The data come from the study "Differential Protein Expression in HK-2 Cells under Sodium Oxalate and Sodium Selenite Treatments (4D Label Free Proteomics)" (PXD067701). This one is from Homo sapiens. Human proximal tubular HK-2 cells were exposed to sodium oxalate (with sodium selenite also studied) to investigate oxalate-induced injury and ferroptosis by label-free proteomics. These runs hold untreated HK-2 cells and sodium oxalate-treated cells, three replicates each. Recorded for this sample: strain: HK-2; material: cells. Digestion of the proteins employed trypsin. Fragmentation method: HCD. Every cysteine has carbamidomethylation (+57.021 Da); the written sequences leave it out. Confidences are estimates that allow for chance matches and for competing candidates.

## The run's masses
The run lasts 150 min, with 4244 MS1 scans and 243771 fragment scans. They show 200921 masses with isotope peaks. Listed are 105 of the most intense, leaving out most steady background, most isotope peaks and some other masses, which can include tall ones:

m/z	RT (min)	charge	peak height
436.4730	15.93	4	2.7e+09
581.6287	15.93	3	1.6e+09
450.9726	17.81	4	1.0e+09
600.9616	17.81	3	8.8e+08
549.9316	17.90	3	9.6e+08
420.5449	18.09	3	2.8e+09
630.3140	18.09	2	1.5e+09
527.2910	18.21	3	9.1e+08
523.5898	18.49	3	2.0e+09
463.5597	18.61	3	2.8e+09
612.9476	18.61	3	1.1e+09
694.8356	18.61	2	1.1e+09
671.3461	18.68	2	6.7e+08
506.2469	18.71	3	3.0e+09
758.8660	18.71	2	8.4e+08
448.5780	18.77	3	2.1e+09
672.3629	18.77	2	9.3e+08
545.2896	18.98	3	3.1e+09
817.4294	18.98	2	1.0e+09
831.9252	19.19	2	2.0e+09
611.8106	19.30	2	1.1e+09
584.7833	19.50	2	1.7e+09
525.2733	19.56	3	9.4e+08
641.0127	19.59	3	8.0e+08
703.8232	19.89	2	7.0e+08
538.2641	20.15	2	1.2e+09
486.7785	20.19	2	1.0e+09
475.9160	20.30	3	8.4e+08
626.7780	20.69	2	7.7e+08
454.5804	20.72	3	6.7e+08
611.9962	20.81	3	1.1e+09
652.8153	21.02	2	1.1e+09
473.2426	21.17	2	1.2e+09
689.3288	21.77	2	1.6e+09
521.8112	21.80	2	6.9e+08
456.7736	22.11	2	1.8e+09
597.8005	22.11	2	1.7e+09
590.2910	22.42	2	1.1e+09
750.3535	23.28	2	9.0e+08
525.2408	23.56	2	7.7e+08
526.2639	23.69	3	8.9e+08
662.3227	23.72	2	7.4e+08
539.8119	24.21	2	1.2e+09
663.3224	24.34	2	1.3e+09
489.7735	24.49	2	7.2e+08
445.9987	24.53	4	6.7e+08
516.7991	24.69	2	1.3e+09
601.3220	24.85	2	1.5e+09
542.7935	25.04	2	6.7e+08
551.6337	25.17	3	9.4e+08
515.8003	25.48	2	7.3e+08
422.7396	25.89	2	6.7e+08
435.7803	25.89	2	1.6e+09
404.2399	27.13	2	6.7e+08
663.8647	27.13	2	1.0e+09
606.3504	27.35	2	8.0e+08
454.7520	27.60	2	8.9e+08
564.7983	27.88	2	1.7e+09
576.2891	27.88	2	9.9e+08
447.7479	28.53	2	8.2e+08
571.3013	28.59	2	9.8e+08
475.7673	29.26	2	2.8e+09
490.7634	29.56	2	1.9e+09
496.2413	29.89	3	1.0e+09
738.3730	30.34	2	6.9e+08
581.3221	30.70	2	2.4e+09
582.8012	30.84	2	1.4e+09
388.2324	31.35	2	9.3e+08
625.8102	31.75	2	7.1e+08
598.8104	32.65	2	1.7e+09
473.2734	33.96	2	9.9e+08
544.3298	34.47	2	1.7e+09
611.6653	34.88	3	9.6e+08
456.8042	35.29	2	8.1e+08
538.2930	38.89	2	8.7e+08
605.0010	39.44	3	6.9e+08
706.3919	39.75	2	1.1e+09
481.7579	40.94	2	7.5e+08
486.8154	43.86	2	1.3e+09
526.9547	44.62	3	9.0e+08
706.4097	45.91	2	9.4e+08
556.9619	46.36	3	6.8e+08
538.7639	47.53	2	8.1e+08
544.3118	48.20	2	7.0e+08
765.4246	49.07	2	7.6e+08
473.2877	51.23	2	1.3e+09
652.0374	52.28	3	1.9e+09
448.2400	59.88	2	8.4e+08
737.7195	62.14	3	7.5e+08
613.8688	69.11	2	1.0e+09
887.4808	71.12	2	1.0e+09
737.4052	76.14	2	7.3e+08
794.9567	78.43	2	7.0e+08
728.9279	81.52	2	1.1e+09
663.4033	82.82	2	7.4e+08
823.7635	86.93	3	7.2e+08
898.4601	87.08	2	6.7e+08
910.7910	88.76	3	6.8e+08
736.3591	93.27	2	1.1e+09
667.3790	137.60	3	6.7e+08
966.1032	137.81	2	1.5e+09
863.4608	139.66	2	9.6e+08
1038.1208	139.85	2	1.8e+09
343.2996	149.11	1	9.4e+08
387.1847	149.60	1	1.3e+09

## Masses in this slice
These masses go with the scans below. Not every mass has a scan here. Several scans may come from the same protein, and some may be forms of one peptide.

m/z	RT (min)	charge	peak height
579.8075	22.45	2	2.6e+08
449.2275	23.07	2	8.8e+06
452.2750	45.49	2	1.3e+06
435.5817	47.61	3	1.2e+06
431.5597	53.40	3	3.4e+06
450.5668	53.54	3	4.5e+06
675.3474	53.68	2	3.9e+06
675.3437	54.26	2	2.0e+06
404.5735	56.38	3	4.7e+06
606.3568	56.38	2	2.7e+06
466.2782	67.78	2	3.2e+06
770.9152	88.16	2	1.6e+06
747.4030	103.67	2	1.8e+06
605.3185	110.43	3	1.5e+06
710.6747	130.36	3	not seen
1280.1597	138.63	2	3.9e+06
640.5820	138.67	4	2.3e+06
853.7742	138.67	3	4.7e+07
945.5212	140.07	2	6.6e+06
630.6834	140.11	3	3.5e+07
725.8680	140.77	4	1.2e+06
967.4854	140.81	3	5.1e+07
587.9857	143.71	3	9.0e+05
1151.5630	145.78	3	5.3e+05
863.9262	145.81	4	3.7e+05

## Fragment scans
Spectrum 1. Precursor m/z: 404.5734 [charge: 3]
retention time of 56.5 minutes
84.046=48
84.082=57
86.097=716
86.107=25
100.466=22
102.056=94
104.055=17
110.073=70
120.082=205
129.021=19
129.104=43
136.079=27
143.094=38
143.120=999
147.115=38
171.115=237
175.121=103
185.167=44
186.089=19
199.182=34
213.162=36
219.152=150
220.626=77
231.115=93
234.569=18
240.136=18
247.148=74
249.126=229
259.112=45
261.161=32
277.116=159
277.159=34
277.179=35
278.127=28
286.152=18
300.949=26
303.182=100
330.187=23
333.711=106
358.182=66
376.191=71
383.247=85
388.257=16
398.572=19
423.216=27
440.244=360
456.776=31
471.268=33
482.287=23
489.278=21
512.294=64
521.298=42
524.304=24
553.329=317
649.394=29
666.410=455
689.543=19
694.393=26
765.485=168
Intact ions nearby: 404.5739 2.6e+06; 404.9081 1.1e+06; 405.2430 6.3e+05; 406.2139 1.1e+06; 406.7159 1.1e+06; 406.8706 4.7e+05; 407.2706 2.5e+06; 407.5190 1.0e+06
Explained peaks: 175.12: y1 +R, 303.18: y2 +Q, 440.24: y3 +H, 220.63: y3^2, 553.33: y4 +I, 666.41: y5 +L, 333.71: y5^2, 765.49: y6 +V, 383.25: y6^2, 456.78: y7^2 +F, 521.30: y8^2 +E, 171.12: b2 +GL, 286.15: y2-17, 423.22: y3-17, 649.39: y5-17, 512.29: y8-18^2, 143.12: a2, 398.57: prec-18^3, 185.17: int(VL-28), 213.16: int(VL), 219.15: int(FV-28), 247.15: int(FV), 358.18: int(EFV-18), 376.19: int(EFV), 489.28: int(LEFV), 84.05: imm. E-18, 86.10: imm. L/I, 102.06: imm. E, 110.07: imm. H, 120.08: imm. F
Matches:
1. GLEFVLIHQR 99%
From: Delta(24)-sterol reductase (DHCR24, Q15392)

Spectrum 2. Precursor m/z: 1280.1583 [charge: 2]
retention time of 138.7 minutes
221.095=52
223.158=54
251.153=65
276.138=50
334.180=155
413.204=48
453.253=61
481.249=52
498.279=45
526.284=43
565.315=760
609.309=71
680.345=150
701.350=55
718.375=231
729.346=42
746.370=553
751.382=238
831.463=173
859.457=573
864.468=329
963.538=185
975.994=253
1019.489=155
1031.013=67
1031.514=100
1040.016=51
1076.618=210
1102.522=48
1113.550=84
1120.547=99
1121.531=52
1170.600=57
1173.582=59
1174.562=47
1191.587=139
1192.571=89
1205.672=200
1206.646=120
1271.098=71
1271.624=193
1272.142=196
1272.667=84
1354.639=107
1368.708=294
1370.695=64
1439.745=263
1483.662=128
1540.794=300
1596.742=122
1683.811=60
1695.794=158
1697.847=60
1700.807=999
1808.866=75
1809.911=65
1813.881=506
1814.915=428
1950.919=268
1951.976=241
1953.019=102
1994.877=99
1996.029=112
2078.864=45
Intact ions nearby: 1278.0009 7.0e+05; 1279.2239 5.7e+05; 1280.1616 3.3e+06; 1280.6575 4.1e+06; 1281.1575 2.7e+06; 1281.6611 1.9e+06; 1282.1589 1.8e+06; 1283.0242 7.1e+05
Explained peaks: 565.32: y5, 680.35: y6 +D, 751.38: y7 +A, 864.47: y8 +L, 963.54: y9 +V, 1076.62: y10 +L, 1205.67: y11 +E, 1368.71: y12 +Y, 1439.75: y13 +A, 1540.79: y14 +T, 1700.81: y15 +C, 1813.88: y16 +I, 975.99: y17^2 +H, 1040.02: y18^2 +Q, 1113.55: y19^2 +F, 221.10: b2 +YG, 334.18: b3 +L, 481.25: b4 +F, 609.31: b5 +Q, 746.37: b6 +H, 859.46: b7 +I, 1019.49: b8 +C, 1120.55: b9 +T, 1191.59: b10 +A, 1354.64: b11 +Y, 1483.66: b12 +E, 1596.74: b13 +L, 1695.79: b14 +V, 1683.81: y15-17, 1031.01: y18-18^2, 1031.51: y18-17^2, 729.35: b6-17, 1102.52: b9-18, 1173.58: b10-18, 1174.56: b10-17, 453.25: a4, 718.38: a6, 831.46: a7, 1271.62: prec-17^2, 223.16: int(HI-28), 251.15: int(HI), 276.14: int(FQ), 526.28: int(LFQH)
Matches:
1. YGLFQHICTAYELVLADGSFVR 99%
From: Delta(24)-sterol reductase (DHCR24, Q15392)

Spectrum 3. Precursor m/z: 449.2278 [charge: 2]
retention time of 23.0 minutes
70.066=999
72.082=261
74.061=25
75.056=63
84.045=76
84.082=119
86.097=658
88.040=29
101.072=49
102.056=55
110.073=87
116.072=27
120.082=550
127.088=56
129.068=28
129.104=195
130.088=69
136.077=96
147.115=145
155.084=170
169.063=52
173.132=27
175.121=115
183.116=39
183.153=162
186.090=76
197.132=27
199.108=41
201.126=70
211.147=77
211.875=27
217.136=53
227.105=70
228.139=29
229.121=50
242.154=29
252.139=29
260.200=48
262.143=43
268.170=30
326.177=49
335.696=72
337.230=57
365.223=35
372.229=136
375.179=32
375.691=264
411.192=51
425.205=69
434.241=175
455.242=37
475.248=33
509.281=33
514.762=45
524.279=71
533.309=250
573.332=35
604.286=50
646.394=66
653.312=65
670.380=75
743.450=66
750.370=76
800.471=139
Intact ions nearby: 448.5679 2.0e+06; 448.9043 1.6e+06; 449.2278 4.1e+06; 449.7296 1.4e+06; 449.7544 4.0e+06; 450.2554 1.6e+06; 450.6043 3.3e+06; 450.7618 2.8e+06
Explained peaks: 147.12: y1 +K, 262.14: y2 +D, 425.21: y3 +Y, 524.28: y4 +V, 653.31: y5 +E, 750.37: y6 +P, 375.69: y6^2, 129.10: y1-18, 130.09: y1-17, 455.24: b4-18, 217.14: a2, 199.11: int(PE-28), 201.13: int(EV-28), 227.11: int(PE), 229.12: int(EV), 326.18: int(PEV), 70.07: imm. P, 72.08: imm. V, 84.05: imm. E-18, 84.08: imm. K-17, 88.04: imm. D, 102.06: imm. E, 120.08: imm. F, 136.08: imm. Y
Matches:
1. FPEVYDK 95%
From: Delta(24)-sterol reductase (DHCR24, Q15392)

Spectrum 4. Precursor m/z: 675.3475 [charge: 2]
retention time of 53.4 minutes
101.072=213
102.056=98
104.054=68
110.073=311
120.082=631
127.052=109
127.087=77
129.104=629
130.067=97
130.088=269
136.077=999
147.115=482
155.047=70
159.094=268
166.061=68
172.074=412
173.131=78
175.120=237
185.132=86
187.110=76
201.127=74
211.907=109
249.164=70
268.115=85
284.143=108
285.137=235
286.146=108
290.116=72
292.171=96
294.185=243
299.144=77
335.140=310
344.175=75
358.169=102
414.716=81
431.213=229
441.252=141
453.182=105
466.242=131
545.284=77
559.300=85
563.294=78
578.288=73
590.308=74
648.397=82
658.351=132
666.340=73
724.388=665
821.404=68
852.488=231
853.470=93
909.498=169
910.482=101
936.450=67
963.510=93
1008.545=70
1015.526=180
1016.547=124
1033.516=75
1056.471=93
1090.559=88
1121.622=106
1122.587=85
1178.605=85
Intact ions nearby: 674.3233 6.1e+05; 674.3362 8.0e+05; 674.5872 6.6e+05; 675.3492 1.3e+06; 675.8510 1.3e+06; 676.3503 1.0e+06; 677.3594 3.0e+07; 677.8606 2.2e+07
Explained peaks: 147.12: y1 +K, 294.19: y2 +F, 441.25: y3 +F, 724.39: y5 +PW, 852.49: y6 +K, 1178.61: y8 +YY, 172.07: b2 +GN, 335.14: b3 +Y, 129.10: y1-18, 130.09: y1-17, 155.05: b2-17, 666.34: prec-18^2, 284.14: int(PW), 292.17: int(YK), 431.21: int(PWF), 120.08: imm. F, 136.08: imm. Y, 159.09: imm. W
Matches:
1. GNYYKPWFFK 99%
From: Delta(24)-sterol reductase (DHCR24, Q15392)

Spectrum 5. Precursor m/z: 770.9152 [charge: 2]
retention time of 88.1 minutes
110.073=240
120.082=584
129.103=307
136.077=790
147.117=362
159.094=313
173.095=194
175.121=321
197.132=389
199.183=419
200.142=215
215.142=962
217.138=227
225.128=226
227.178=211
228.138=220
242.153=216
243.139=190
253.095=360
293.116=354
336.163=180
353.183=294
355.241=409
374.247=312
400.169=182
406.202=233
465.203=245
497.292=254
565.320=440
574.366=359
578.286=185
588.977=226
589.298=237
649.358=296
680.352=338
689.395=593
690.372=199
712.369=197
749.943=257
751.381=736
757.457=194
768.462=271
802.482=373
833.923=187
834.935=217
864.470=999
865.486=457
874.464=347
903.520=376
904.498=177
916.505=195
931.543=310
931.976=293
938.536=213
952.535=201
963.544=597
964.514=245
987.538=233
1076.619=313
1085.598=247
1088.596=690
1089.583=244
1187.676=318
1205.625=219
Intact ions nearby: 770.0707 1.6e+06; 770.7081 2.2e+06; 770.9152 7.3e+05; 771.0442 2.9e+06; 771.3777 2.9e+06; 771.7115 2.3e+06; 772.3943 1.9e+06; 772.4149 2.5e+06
Compared with scan 2, the neutral mass is about 1018.49 Da lighter. The peaks in common include scan 2's y5, y6, y7, y8, y9 and y10. Moved by the same mass: scan 2's b10 to 173.10 (b2 here).
Explained peaks: 175.12: y1 +R, 565.32: y5, 680.35: y6 +D, 751.38: y7 +A, 864.47: y8 +L, 963.54: y9 +V, 1076.62: y10 +L, 173.10: b2 +TA, 336.16: b3 +Y, 465.20: b4 +E, 578.29: b5 +L, 1187.68: y11-18, 406.20: int(YEL), 120.08: imm. F, 136.08: imm. Y
Matches:
1. TAYELVLADGSFVR 99%
From: Delta(24)-sterol reductase (DHCR24, Q15392)

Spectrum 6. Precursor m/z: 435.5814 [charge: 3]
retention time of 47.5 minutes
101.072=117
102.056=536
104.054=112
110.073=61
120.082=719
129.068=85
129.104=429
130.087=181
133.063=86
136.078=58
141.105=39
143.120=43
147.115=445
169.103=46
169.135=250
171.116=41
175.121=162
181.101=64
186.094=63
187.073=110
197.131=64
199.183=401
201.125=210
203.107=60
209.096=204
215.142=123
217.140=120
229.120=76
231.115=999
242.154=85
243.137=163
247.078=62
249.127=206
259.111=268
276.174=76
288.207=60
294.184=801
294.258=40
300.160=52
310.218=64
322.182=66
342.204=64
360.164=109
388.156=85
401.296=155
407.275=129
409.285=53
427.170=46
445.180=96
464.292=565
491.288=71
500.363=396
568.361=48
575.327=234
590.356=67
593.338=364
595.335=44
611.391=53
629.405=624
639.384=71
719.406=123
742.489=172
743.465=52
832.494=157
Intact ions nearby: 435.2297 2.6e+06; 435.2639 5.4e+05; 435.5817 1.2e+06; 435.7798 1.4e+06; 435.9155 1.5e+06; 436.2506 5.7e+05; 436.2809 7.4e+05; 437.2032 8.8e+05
Explained peaks: 147.12: y1 +K, 491.29: y4 +DTK, 590.36: y5 +V, 719.41: y6 +E, 832.49: y7 +L, 360.16: b3 +LMD, 129.10: y1-18, 130.09: y1-17, 217.14: a2, 102.06: imm. E, 104.05: imm. M
Matches:
1. LMDILEVDTKK 85%
2. other 15%
From: Delta(24)-sterol reductase (DHCR24, Q15392)

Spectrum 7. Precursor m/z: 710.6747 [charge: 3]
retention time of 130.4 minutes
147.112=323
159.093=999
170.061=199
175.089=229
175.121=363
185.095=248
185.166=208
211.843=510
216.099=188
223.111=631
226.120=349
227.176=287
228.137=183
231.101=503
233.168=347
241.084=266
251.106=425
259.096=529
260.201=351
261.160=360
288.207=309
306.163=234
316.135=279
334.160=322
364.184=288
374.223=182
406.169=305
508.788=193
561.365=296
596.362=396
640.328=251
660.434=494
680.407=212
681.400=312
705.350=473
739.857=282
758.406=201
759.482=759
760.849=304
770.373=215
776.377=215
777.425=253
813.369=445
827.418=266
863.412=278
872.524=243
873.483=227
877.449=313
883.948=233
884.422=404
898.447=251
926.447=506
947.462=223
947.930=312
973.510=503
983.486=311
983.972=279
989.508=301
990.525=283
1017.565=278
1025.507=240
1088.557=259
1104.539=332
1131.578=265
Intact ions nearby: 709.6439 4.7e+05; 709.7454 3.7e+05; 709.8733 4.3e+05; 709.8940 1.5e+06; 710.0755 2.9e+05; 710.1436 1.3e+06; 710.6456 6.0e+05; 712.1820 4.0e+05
Explained peaks: 175.12: y1 +R, 288.21: y2 +L, 596.36: y4 +HK[Carbamyl], 872.52: y6 +LY, 508.79: y8^2 +GS, 1131.58: y9 +D, 705.35: y11^2 +MF, 259.10: b2 +EE, 406.17: b3 +F, 241.08: b2-18, 231.10: a2, 159.09: imm. W
Matches:
1. EEFWEMFDGSLYHK[Carbamyl]LR 90%
From: Delta(24)-sterol reductase (DHCR24, Q15392)

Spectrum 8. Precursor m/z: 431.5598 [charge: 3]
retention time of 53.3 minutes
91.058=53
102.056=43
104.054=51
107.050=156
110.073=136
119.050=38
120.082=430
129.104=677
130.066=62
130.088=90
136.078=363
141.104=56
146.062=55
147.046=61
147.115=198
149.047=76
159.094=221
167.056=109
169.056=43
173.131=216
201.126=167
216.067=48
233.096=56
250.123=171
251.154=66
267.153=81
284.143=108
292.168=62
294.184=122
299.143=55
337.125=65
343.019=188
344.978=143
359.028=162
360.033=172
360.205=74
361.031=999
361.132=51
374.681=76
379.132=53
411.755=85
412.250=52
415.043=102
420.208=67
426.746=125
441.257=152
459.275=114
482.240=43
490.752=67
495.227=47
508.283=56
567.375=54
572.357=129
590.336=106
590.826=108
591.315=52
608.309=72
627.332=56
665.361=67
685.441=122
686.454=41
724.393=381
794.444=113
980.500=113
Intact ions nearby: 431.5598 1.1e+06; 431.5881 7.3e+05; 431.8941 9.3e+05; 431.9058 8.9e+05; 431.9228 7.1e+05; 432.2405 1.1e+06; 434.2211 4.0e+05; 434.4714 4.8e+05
Against scan 4, the neutral mass is about 57.02 Da lighter. The peaks in common include that scan's y1, y2, y3 and y5.
Explained peaks: 147.12: y1 +K, 294.18: y2 +F, 441.26: y3 +F, 627.33: y4 +W, 724.39: y5 +P, 426.75: y6^2 +K, 508.28: y7^2 +Y, 129.10: y1-18, 130.09: y1-17, 250.12: a2, 120.08: imm. F, 136.08: imm. Y, 159.09: imm. W
Matches:
1. NYYKPWFFK 99%
From: Delta(24)-sterol reductase (DHCR24, Q15392)

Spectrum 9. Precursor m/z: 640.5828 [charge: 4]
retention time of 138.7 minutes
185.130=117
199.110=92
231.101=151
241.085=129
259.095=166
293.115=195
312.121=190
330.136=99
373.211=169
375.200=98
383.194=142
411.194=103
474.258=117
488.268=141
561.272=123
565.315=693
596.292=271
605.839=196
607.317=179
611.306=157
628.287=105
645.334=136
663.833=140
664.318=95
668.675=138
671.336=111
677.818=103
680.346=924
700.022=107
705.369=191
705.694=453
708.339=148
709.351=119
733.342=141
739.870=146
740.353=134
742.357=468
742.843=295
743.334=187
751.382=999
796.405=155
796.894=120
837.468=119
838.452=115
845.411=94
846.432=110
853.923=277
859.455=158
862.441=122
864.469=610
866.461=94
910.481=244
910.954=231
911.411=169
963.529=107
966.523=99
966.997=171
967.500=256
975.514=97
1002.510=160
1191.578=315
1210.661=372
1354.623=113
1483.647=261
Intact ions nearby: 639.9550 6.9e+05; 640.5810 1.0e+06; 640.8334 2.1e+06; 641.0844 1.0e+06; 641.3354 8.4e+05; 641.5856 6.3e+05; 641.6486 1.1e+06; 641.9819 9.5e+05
Same neutral mass as scan 2, at another charge and at about the same time. The peaks in common include that scan's b7, b10, b11, y5, y6, y7, y8 and y9.
Explained peaks: 565.32: y5, 680.35: y6 +D, 751.38: y7 +A, 864.47: y8 +L, 963.53: y9 +V, 859.46: b7, 1191.58: b10 +CTA, 596.29: b10^2, 1354.62: b11 +Y, 677.82: b11^2, 742.36: b12^2 +E, 967.00: y17-18^2, 967.50: y17-17^2, 733.34: b12-18^2
Matches:
1. YGLFQHICTAYELVLADGSFVR 90%
From: Delta(24)-sterol reductase (DHCR24, Q15392)

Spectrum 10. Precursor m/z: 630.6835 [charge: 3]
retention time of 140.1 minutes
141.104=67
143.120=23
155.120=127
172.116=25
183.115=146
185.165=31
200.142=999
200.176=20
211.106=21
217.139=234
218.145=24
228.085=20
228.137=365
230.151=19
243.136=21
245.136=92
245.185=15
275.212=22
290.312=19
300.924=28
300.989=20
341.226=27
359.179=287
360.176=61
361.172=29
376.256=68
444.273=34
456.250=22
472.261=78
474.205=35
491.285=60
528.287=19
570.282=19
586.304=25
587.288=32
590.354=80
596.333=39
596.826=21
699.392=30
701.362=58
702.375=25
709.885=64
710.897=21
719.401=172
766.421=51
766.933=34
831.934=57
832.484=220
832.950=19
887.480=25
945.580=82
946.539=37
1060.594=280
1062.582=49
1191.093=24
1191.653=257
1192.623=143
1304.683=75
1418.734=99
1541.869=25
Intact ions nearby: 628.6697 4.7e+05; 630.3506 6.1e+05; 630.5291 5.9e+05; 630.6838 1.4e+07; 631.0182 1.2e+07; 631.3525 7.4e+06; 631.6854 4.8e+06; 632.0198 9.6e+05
Relative to scan 6, this peptide measures about 585.31 Da heavier. Shared peaks include that scan's y4, y5, y6 and y7.
Explained peaks: 275.21: y2 +KK, 376.26: y3 +T, 491.29: y4 +D, 590.35: y5 +V, 719.40: y6 +E, 832.48: y7 +L, 1060.59: y9 +DI, 1418.73: y12 +NLM, 709.89: y12^2, 766.42: y13^2 +I, 831.93: y14^2 +M, 228.14: b2 +NI, 359.18: b3 +M, 472.26: b4 +I, 586.30: b5 +N, 699.39: b6 +L, 702.38: y6-17, 701.36: y12-17^2, 211.11: b2-17, 200.14: a2, 230.15: int(TK), 243.14: int(LE), 474.21: int(NLMD)
Matches:
1. NIMINLMDILEVDTKK 99%
From: Delta(24)-sterol reductase (DHCR24, Q15392)

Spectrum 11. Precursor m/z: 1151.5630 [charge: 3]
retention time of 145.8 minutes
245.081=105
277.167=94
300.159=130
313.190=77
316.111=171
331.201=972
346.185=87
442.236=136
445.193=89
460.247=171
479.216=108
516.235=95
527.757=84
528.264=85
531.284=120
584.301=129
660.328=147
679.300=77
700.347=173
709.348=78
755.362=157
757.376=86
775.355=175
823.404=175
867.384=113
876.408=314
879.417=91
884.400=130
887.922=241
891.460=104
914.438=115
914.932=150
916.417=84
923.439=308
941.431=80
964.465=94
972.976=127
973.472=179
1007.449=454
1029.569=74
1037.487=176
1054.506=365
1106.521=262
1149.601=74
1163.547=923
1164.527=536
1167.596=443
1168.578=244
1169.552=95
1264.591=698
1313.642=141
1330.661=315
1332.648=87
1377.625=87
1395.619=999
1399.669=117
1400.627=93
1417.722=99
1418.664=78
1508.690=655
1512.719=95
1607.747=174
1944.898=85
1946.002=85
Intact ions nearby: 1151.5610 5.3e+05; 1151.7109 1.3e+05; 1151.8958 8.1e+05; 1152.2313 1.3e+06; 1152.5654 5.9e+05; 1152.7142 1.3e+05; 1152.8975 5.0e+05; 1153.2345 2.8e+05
Explained peaks: 331.20: y3 +PSK, 460.25: y4 +E, 531.28: y5 +A, 660.33: y6 +E, 775.36: y7 +D, 876.41: y8 +T, 1007.45: y9 +M, 1106.52: y10 +V, 1163.55: y11 +G, 1264.59: y12 +T, 1395.62: y13 +M, 1508.69: y14 +I, 755.36: b6, 884.40: b7 +E, 941.43: b8 +G, 1054.51: b9 +L, 527.76: b9^2, 1167.60: b10 +L, 584.30: b10^2, 1330.66: b11 +Y, 709.35: b12^2 +S, 823.40: b14^2 +LD, 887.92: b15^2 +E, 923.44: b16^2 +A, 972.98: b17^2 +V, 313.19: y3-18, 442.24: y4-18, 1377.63: y13-18, 867.38: b7-17, 1037.49: b9-17, 1149.60: b10-18, 1313.64: b11-17, 1399.67: b12-18, 700.35: b12-18^2, 757.38: b13-17^2, 879.42: b15-17^2, 914.44: b16-18^2, 914.93: b16-17^2, 964.47: b17-17^2, 245.08: int(DE), 300.16: int(EGL), 346.19: int(IMT), 479.22: int(YSLD), 528.26: b9^2 iso1, 973.47: b17^2 iso1
Matches:
1. QENHFVEGLLYSLDEAVIMTGVMTDEAEPSK 99%
From: Delta(24)-sterol reductase (DHCR24, Q15392)

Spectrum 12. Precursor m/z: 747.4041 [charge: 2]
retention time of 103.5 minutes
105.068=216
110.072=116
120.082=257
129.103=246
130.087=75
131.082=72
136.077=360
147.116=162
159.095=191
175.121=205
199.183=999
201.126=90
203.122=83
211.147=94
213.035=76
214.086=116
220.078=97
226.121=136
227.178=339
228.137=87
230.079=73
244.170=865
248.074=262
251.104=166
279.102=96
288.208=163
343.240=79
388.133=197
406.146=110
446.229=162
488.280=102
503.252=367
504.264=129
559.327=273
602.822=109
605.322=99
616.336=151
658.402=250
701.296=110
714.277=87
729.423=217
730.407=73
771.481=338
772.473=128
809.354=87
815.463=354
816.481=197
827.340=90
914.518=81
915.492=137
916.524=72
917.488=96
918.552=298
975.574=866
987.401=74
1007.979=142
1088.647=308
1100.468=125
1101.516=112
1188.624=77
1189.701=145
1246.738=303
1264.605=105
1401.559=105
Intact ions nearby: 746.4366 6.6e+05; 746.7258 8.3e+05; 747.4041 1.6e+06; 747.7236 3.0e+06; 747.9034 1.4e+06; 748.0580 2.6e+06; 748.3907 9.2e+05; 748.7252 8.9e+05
Explained peaks: 175.12: y1 +R, 288.21: y2 +I, 488.28: y4 +AE, 559.33: y5 +A, 658.40: y6 +V, 771.48: y7 +L, 918.55: y8 +F, 975.57: y9 +G, 1088.65: y10 +L, 1189.70: y11 +T, 1246.74: y12 +G, 248.07: b2 +SC, 406.15: b4 +GT, 388.13: b4-18, 220.08: a2, 120.08: imm. F
Matches:
1. SCGTLGFLVAAEIR 99%
From: Delta(24)-sterol reductase (DHCR24, Q15392)

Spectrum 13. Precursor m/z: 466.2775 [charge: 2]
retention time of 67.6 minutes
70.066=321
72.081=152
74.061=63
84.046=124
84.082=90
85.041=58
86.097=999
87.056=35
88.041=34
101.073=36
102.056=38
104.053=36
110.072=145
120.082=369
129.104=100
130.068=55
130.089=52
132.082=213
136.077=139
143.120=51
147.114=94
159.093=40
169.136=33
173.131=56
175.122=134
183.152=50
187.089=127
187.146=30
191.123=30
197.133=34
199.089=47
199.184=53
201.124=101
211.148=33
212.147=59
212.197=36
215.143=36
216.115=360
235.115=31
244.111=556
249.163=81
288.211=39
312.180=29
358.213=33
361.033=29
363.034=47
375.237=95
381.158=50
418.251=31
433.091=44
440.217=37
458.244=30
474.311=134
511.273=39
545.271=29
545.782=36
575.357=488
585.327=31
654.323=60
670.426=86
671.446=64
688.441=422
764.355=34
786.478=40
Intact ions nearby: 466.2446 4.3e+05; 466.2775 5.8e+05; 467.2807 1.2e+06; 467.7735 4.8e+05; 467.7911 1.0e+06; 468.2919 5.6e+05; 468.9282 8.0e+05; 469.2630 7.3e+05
Explained peaks: 175.12: y1 +R, 375.24: y3 +SL, 474.31: y4 +V, 575.36: y5 +T, 688.44: y6 +L, 244.11: b2 +GW, 458.24: b4 +LT, 358.21: y3-17, 670.43: y6-18, 216.12: a2, 173.13: int(TV-28), 187.15: int(LT-28), 201.12: int(TV), 215.14: int(LT), 72.08: imm. V, 74.06: imm. T, 86.10: imm. L/I, 159.09: imm. W
Matches:
1. GWLTVSLR 99%
From: Delta(24)-sterol reductase (DHCR24, Q15392)

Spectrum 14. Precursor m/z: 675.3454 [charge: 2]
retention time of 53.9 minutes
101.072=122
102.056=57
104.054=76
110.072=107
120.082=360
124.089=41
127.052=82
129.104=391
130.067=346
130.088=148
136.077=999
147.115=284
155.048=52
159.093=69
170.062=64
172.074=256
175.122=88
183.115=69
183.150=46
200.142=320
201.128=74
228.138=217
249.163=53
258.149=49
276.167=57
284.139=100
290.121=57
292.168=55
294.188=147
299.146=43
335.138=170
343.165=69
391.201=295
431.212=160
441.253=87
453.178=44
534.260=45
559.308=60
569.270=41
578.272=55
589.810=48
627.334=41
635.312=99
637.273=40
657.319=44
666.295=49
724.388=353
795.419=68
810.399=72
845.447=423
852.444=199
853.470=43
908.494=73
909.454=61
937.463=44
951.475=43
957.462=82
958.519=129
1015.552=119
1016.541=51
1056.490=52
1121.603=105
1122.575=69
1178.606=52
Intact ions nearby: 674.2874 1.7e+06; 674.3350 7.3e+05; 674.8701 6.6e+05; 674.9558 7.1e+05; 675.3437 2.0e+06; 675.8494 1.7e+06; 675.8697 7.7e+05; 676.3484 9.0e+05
Same precursor as scan 4 and at about the same time. Shared peaks include scan 4's b2, b3, y1, y2, y3, y5 and y8.
Explained peaks: 147.12: y1 +K, 294.19: y2 +F, 441.25: y3 +F, 627.33: y4 +W, 724.39: y5 +P, 1015.55: y7 +YK, 1178.61: y8 +Y, 589.81: y8^2, 172.07: b2 +GN, 335.14: b3 +Y, 1056.49: b8, 129.10: y1-18, 130.09: y1-17, 155.05: b2-17, 431.21: int(PWF), 559.31: int(KPWF), 120.08: imm. F, 136.08: imm. Y, 159.09: imm. W
Matches:
1. GNYYKPWFFK 99%
From: Delta(24)-sterol reductase (DHCR24, Q15392)

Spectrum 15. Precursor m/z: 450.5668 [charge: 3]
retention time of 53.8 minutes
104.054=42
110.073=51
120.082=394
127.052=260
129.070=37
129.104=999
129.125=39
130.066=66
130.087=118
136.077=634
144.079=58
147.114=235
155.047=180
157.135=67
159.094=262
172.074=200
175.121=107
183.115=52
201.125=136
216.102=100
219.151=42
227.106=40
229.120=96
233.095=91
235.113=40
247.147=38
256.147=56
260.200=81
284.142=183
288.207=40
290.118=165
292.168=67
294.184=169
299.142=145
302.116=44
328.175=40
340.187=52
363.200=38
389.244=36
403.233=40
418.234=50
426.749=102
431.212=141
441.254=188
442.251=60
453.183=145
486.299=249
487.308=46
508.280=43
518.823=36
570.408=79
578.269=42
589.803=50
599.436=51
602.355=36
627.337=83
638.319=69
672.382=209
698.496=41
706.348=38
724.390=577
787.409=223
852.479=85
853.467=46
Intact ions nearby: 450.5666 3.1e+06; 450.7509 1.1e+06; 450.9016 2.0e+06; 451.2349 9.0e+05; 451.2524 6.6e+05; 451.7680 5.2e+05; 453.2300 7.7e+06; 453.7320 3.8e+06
Same neutral mass as scan 4, at another charge and at about the same time. Recurring here: that scan's b2, y1, y2, y3, y5 and y6.
Explained peaks: 147.11: y1 +K, 294.18: y2 +F, 441.25: y3 +F, 627.34: y4 +W, 724.39: y5 +P, 852.48: y6 +K, 426.75: y6^2, 508.28: y7^2 +Y, 172.07: b2 +GN, 129.10: y1-18, 130.09: y1-17, 418.23: y6-17^2, 638.32: y9-17^2, 155.05: b2-17, 144.08: a2, 256.15: int(PW-28), 284.14: int(PW), 292.17: int(YK), 431.21: int(PWF), 120.08: imm. F, 136.08: imm. Y, 159.09: imm. W
Matches:
1. GNYYKPWFFK 99%
From: Delta(24)-sterol reductase (DHCR24, Q15392)

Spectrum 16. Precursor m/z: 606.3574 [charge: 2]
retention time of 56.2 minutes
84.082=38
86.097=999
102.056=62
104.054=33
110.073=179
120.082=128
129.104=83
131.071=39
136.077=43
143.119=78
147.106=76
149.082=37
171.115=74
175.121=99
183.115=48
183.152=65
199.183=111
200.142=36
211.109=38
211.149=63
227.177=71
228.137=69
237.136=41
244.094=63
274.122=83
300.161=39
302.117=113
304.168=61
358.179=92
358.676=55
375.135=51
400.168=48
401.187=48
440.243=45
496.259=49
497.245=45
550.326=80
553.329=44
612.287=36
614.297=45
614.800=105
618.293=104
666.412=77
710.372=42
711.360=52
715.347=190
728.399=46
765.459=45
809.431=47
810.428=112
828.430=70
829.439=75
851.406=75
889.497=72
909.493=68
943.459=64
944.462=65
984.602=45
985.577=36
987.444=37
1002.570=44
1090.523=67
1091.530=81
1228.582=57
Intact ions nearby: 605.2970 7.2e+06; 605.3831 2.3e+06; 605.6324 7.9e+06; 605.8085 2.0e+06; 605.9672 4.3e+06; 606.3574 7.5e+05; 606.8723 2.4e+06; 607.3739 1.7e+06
The same neutral mass as scan 1, in a different charge state and at about the same time. Recurring here: scan 1's b2, y1, y3, y4 and y5.
Explained peaks: 175.12: y1 +R, 440.24: y3 +HQ, 553.33: y4 +I, 666.41: y5 +L, 171.12: b2 +GL, 300.16: b3 +E, 143.12: a2, 86.10: imm. L/I, 102.06: imm. E, 110.07: imm. H, 120.08: imm. F
Matches:
1. GLEFVLIHQR 99%
From: Delta(24)-sterol reductase (DHCR24, Q15392)
Apparently also in the isolation window: INEMVHFDLPGQEER/3 at m/z 605.30, with 228.14: b2, 304.17: y2, 618.29: y5, 715.35: y6, 828.43: y7, 943.46: y8, 1090.52: y9

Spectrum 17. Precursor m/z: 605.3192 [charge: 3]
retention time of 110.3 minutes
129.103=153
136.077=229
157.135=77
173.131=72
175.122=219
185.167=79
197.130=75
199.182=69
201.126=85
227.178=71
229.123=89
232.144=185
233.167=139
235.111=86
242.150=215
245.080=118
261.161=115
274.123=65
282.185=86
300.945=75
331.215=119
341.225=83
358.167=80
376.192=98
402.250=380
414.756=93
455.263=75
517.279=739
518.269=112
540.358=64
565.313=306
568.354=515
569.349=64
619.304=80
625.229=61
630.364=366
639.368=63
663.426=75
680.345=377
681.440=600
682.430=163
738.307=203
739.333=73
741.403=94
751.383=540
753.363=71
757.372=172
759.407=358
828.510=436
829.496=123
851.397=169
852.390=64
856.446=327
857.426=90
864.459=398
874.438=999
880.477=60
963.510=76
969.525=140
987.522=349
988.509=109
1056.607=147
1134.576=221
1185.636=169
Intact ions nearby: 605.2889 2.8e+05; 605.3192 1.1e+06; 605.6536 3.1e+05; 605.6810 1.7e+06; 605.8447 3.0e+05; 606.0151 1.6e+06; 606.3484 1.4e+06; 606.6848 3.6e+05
Compared with scan 5, this peptide measures about 273.12 Da heavier. The peaks in common include that scan's y1, y5, y6, y7 and y8. Moved by the same mass: scan 5's b4 to 738.31 (b6 here), b5 to 851.40 (b7 here).
Explained peaks: 175.12: y1 +R, 565.31: y5, 680.35: y6 +D, 751.38: y7 +A, 376.19: y7^2, 864.46: y8 +L, 963.51: y9 +V, 274.12: b2 +IC, 738.31: b6, 851.40: b7 +L, 1134.58: b10 +VLA, 136.08: imm. Y
Matches:
1. ICTAYELVLADGSFVR 99%
From: Delta(24)-sterol reductase (DHCR24, Q15392)

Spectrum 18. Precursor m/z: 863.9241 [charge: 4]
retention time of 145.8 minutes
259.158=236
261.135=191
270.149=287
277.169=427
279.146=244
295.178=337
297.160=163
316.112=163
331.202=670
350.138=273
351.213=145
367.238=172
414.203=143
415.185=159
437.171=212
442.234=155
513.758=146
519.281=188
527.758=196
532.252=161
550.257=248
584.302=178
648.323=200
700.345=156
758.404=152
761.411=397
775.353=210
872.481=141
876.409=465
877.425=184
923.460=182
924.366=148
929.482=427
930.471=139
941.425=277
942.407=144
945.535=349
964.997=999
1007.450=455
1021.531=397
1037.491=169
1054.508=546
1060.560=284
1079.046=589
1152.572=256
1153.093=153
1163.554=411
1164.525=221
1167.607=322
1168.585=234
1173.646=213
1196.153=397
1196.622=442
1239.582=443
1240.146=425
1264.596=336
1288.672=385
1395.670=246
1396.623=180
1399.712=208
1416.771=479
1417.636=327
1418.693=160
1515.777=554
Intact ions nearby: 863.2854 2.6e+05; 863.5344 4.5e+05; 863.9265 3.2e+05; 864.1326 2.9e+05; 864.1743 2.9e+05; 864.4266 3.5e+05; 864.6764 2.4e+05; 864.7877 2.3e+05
Same neutral mass as scan 11, in a different charge state and at about the same time. The peaks in common include scan 11's b9^2, b10, b10^2, y3, y7, y8, y9 and y12.
Explained peaks: 331.20: y3 +PSK, 775.35: y7, 876.41: y8 +T, 1007.45: y9 +M, 1264.60: y12 +TGV, 941.43: b8, 1054.51: b9 +L, 527.76: b9^2, 1167.61: b10 +L, 584.30: b10^2, 442.23: y4-18, 1037.49: b9-17, 700.35: b12-18^2
Matches:
1. QENHFVEGLLYSLDEAVIMTGVMTDEAEPSK 90%
From: Delta(24)-sterol reductase (DHCR24, Q15392)

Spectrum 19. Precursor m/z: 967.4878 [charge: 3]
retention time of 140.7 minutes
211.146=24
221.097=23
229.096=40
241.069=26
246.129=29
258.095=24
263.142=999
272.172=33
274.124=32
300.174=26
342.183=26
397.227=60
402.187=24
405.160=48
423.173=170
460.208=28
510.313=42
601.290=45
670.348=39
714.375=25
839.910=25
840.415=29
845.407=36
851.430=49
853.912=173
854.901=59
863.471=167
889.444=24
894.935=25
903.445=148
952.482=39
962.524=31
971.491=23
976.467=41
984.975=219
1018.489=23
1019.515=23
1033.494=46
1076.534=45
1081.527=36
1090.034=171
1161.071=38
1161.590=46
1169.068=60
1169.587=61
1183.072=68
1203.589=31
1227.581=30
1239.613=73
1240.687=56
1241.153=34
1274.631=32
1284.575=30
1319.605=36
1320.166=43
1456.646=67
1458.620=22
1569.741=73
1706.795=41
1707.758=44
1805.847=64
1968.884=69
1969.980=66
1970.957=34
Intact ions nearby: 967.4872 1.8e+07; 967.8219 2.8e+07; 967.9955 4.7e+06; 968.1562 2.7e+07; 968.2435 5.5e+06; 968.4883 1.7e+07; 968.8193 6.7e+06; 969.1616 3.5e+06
Explained peaks: 263.14: y2 +PF, 423.17: y3 +C, 274.12: b2 +CL, 402.19: b3 +Q, 851.43: b7, 952.48: b8 +T, 1227.58: b10 +FQ, 1456.65: b12 +ND, 1569.74: b13 +I, 1706.80: b14 +H, 853.91: b14^2, 1805.85: b15 +V, 903.45: b15^2, 984.98: b16^2 +Y, 1033.49: b17^2 +P, 1090.03: b18^2 +I, 1183.07: b19^2 +W, 1239.61: b20^2 +L, 405.16: y3-18, 1081.53: b9-18, 845.41: b14-17^2, 894.94: b15-17^2, 976.47: b16-17^2, 246.13: a2
Matches:
1. CLQQALHTFQNDIHVYPIWLCPF 99%
From: Delta(24)-sterol reductase (DHCR24, Q15392)

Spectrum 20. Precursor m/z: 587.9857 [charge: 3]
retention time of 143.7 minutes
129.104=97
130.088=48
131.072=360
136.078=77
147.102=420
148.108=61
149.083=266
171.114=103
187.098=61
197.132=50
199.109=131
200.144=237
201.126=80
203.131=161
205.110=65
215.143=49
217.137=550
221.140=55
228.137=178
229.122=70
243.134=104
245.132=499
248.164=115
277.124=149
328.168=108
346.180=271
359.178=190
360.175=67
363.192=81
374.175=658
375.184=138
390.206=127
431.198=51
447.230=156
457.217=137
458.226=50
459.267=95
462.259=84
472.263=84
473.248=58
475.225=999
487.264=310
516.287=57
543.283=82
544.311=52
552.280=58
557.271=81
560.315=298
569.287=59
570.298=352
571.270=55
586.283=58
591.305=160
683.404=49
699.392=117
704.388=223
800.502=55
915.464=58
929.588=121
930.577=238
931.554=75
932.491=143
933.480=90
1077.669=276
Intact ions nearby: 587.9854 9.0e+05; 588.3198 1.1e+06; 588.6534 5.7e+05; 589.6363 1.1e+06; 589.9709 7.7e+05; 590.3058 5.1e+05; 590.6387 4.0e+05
Relative to scan 10, the neutral mass is about 128.09 Da lighter. The peaks in common include scan 10's b2, b3, b4 and b6. Moved by the same mass: scan 10's y3 to 248.16 (y2 here), y4 to 363.19 (y3 here), y5 to 462.26 (y4 here), y6 to 591.31 (y5 here), y7 to 704.39 (y6 here).
Explained peaks: 248.16: y2 +TK, 363.19: y3 +D, 462.26: y4 +V, 591.31: y5 +E, 704.39: y6 +L, 228.14: b2 +NI, 359.18: b3 +M, 472.26: b4 +I, 699.39: b6 +NL, 129.10: y1-18, 130.09: y1-17, 569.29: b5-17, 200.14: a2
Matches:
1. NIMINLMDILEVDTK 90%
From: Delta(24)-sterol reductase (DHCR24, Q15392)

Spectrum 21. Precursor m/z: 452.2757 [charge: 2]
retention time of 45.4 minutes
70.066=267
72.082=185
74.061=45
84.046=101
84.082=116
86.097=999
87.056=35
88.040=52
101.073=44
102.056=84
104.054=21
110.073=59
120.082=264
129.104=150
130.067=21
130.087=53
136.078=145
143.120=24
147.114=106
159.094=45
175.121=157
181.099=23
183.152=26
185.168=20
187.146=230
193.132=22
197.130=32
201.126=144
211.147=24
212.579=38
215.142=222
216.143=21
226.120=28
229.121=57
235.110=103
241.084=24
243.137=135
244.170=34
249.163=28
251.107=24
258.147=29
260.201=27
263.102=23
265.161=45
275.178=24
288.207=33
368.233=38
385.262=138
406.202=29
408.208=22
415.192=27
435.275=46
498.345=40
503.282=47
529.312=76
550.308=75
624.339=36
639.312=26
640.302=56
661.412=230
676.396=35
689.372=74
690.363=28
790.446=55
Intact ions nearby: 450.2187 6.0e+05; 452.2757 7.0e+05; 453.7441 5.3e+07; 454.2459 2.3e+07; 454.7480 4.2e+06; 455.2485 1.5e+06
Explained peaks: 175.12: y1 +R, 288.21: y2 +L, 385.26: y3 +P, 498.35: y4 +I, 661.41: y5 +Y, 243.14: b2 +LE, 406.20: b3 +Y, 368.23: y3-17, 215.14: a2, 183.15: int(IP-28), 211.15: int(IP), 70.07: imm. P, 84.05: imm. E-18, 86.10: imm. L/I, 102.06: imm. E, 136.08: imm. Y
Matches:
1. LEYIPLR 98%
From: Delta(24)-sterol reductase (DHCR24, Q15392) (or a close relative)

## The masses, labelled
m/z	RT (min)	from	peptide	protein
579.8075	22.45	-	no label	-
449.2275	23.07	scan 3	FPEVYDK	DHCR24
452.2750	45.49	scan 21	LEYIPLR	DHCR24 (or a close relative)
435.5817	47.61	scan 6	LMDILEVDTKK	DHCR24
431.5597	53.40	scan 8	NYYKPWFFK	DHCR24
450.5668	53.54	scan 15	GNYYKPWFFK	DHCR24
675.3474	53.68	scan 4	GNYYKPWFFK	DHCR24
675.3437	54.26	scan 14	GNYYKPWFFK	DHCR24
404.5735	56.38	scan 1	GLEFVLIHQR	DHCR24
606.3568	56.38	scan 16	GLEFVLIHQR	DHCR24
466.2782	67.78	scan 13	GWLTVSLR	DHCR24
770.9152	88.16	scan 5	TAYELVLADGSFVR	DHCR24
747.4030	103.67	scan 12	SCGTLGFLVAAEIR	DHCR24
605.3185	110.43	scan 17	ICTAYELVLADGSFVR	DHCR24
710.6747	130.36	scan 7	EEFWEMFDGSLYHK[Carbamyl]LR	DHCR24
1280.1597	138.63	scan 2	YGLFQHICTAYELVLADGSFVR	DHCR24
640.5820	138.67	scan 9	YGLFQHICTAYELVLADGSFVR	DHCR24
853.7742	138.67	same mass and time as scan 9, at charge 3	YGLFQHICTAYELVLADGSFVR	DHCR24
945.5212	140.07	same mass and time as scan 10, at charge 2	NIMINLMDILEVDTKK	DHCR24
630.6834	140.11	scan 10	NIMINLMDILEVDTKK	DHCR24
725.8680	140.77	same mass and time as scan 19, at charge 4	CLQQALHTFQNDIHVYPIWLCPF	DHCR24
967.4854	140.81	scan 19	CLQQALHTFQNDIHVYPIWLCPF	DHCR24
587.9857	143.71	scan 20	NIMINLMDILEVDTK	DHCR24
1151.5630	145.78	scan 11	QENHFVEGLLYSLDEAVIMTGVMTDEAEPSK	DHCR24
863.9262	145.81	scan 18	QENHFVEGLLYSLDEAVIMTGVMTDEAEPSK	DHCR24

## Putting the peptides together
- Scans 1, 2, 3, 4, 5, 6, 7, 8, 9, 10, 11, 12, 13, 14, 15, 16, 17, 18, 19, 20 and 21: 16 peptides of Delta(24)-sterol reductase (DHCR24, Q15392). These scans cover residues 22-31, 96-103, 113-128, 180-201, 217-230, 262-292, 297-306, 319-325, 393-415, 479-494 and 503-509 of its 516 residues. 1 of the peptides could also come from a close relative.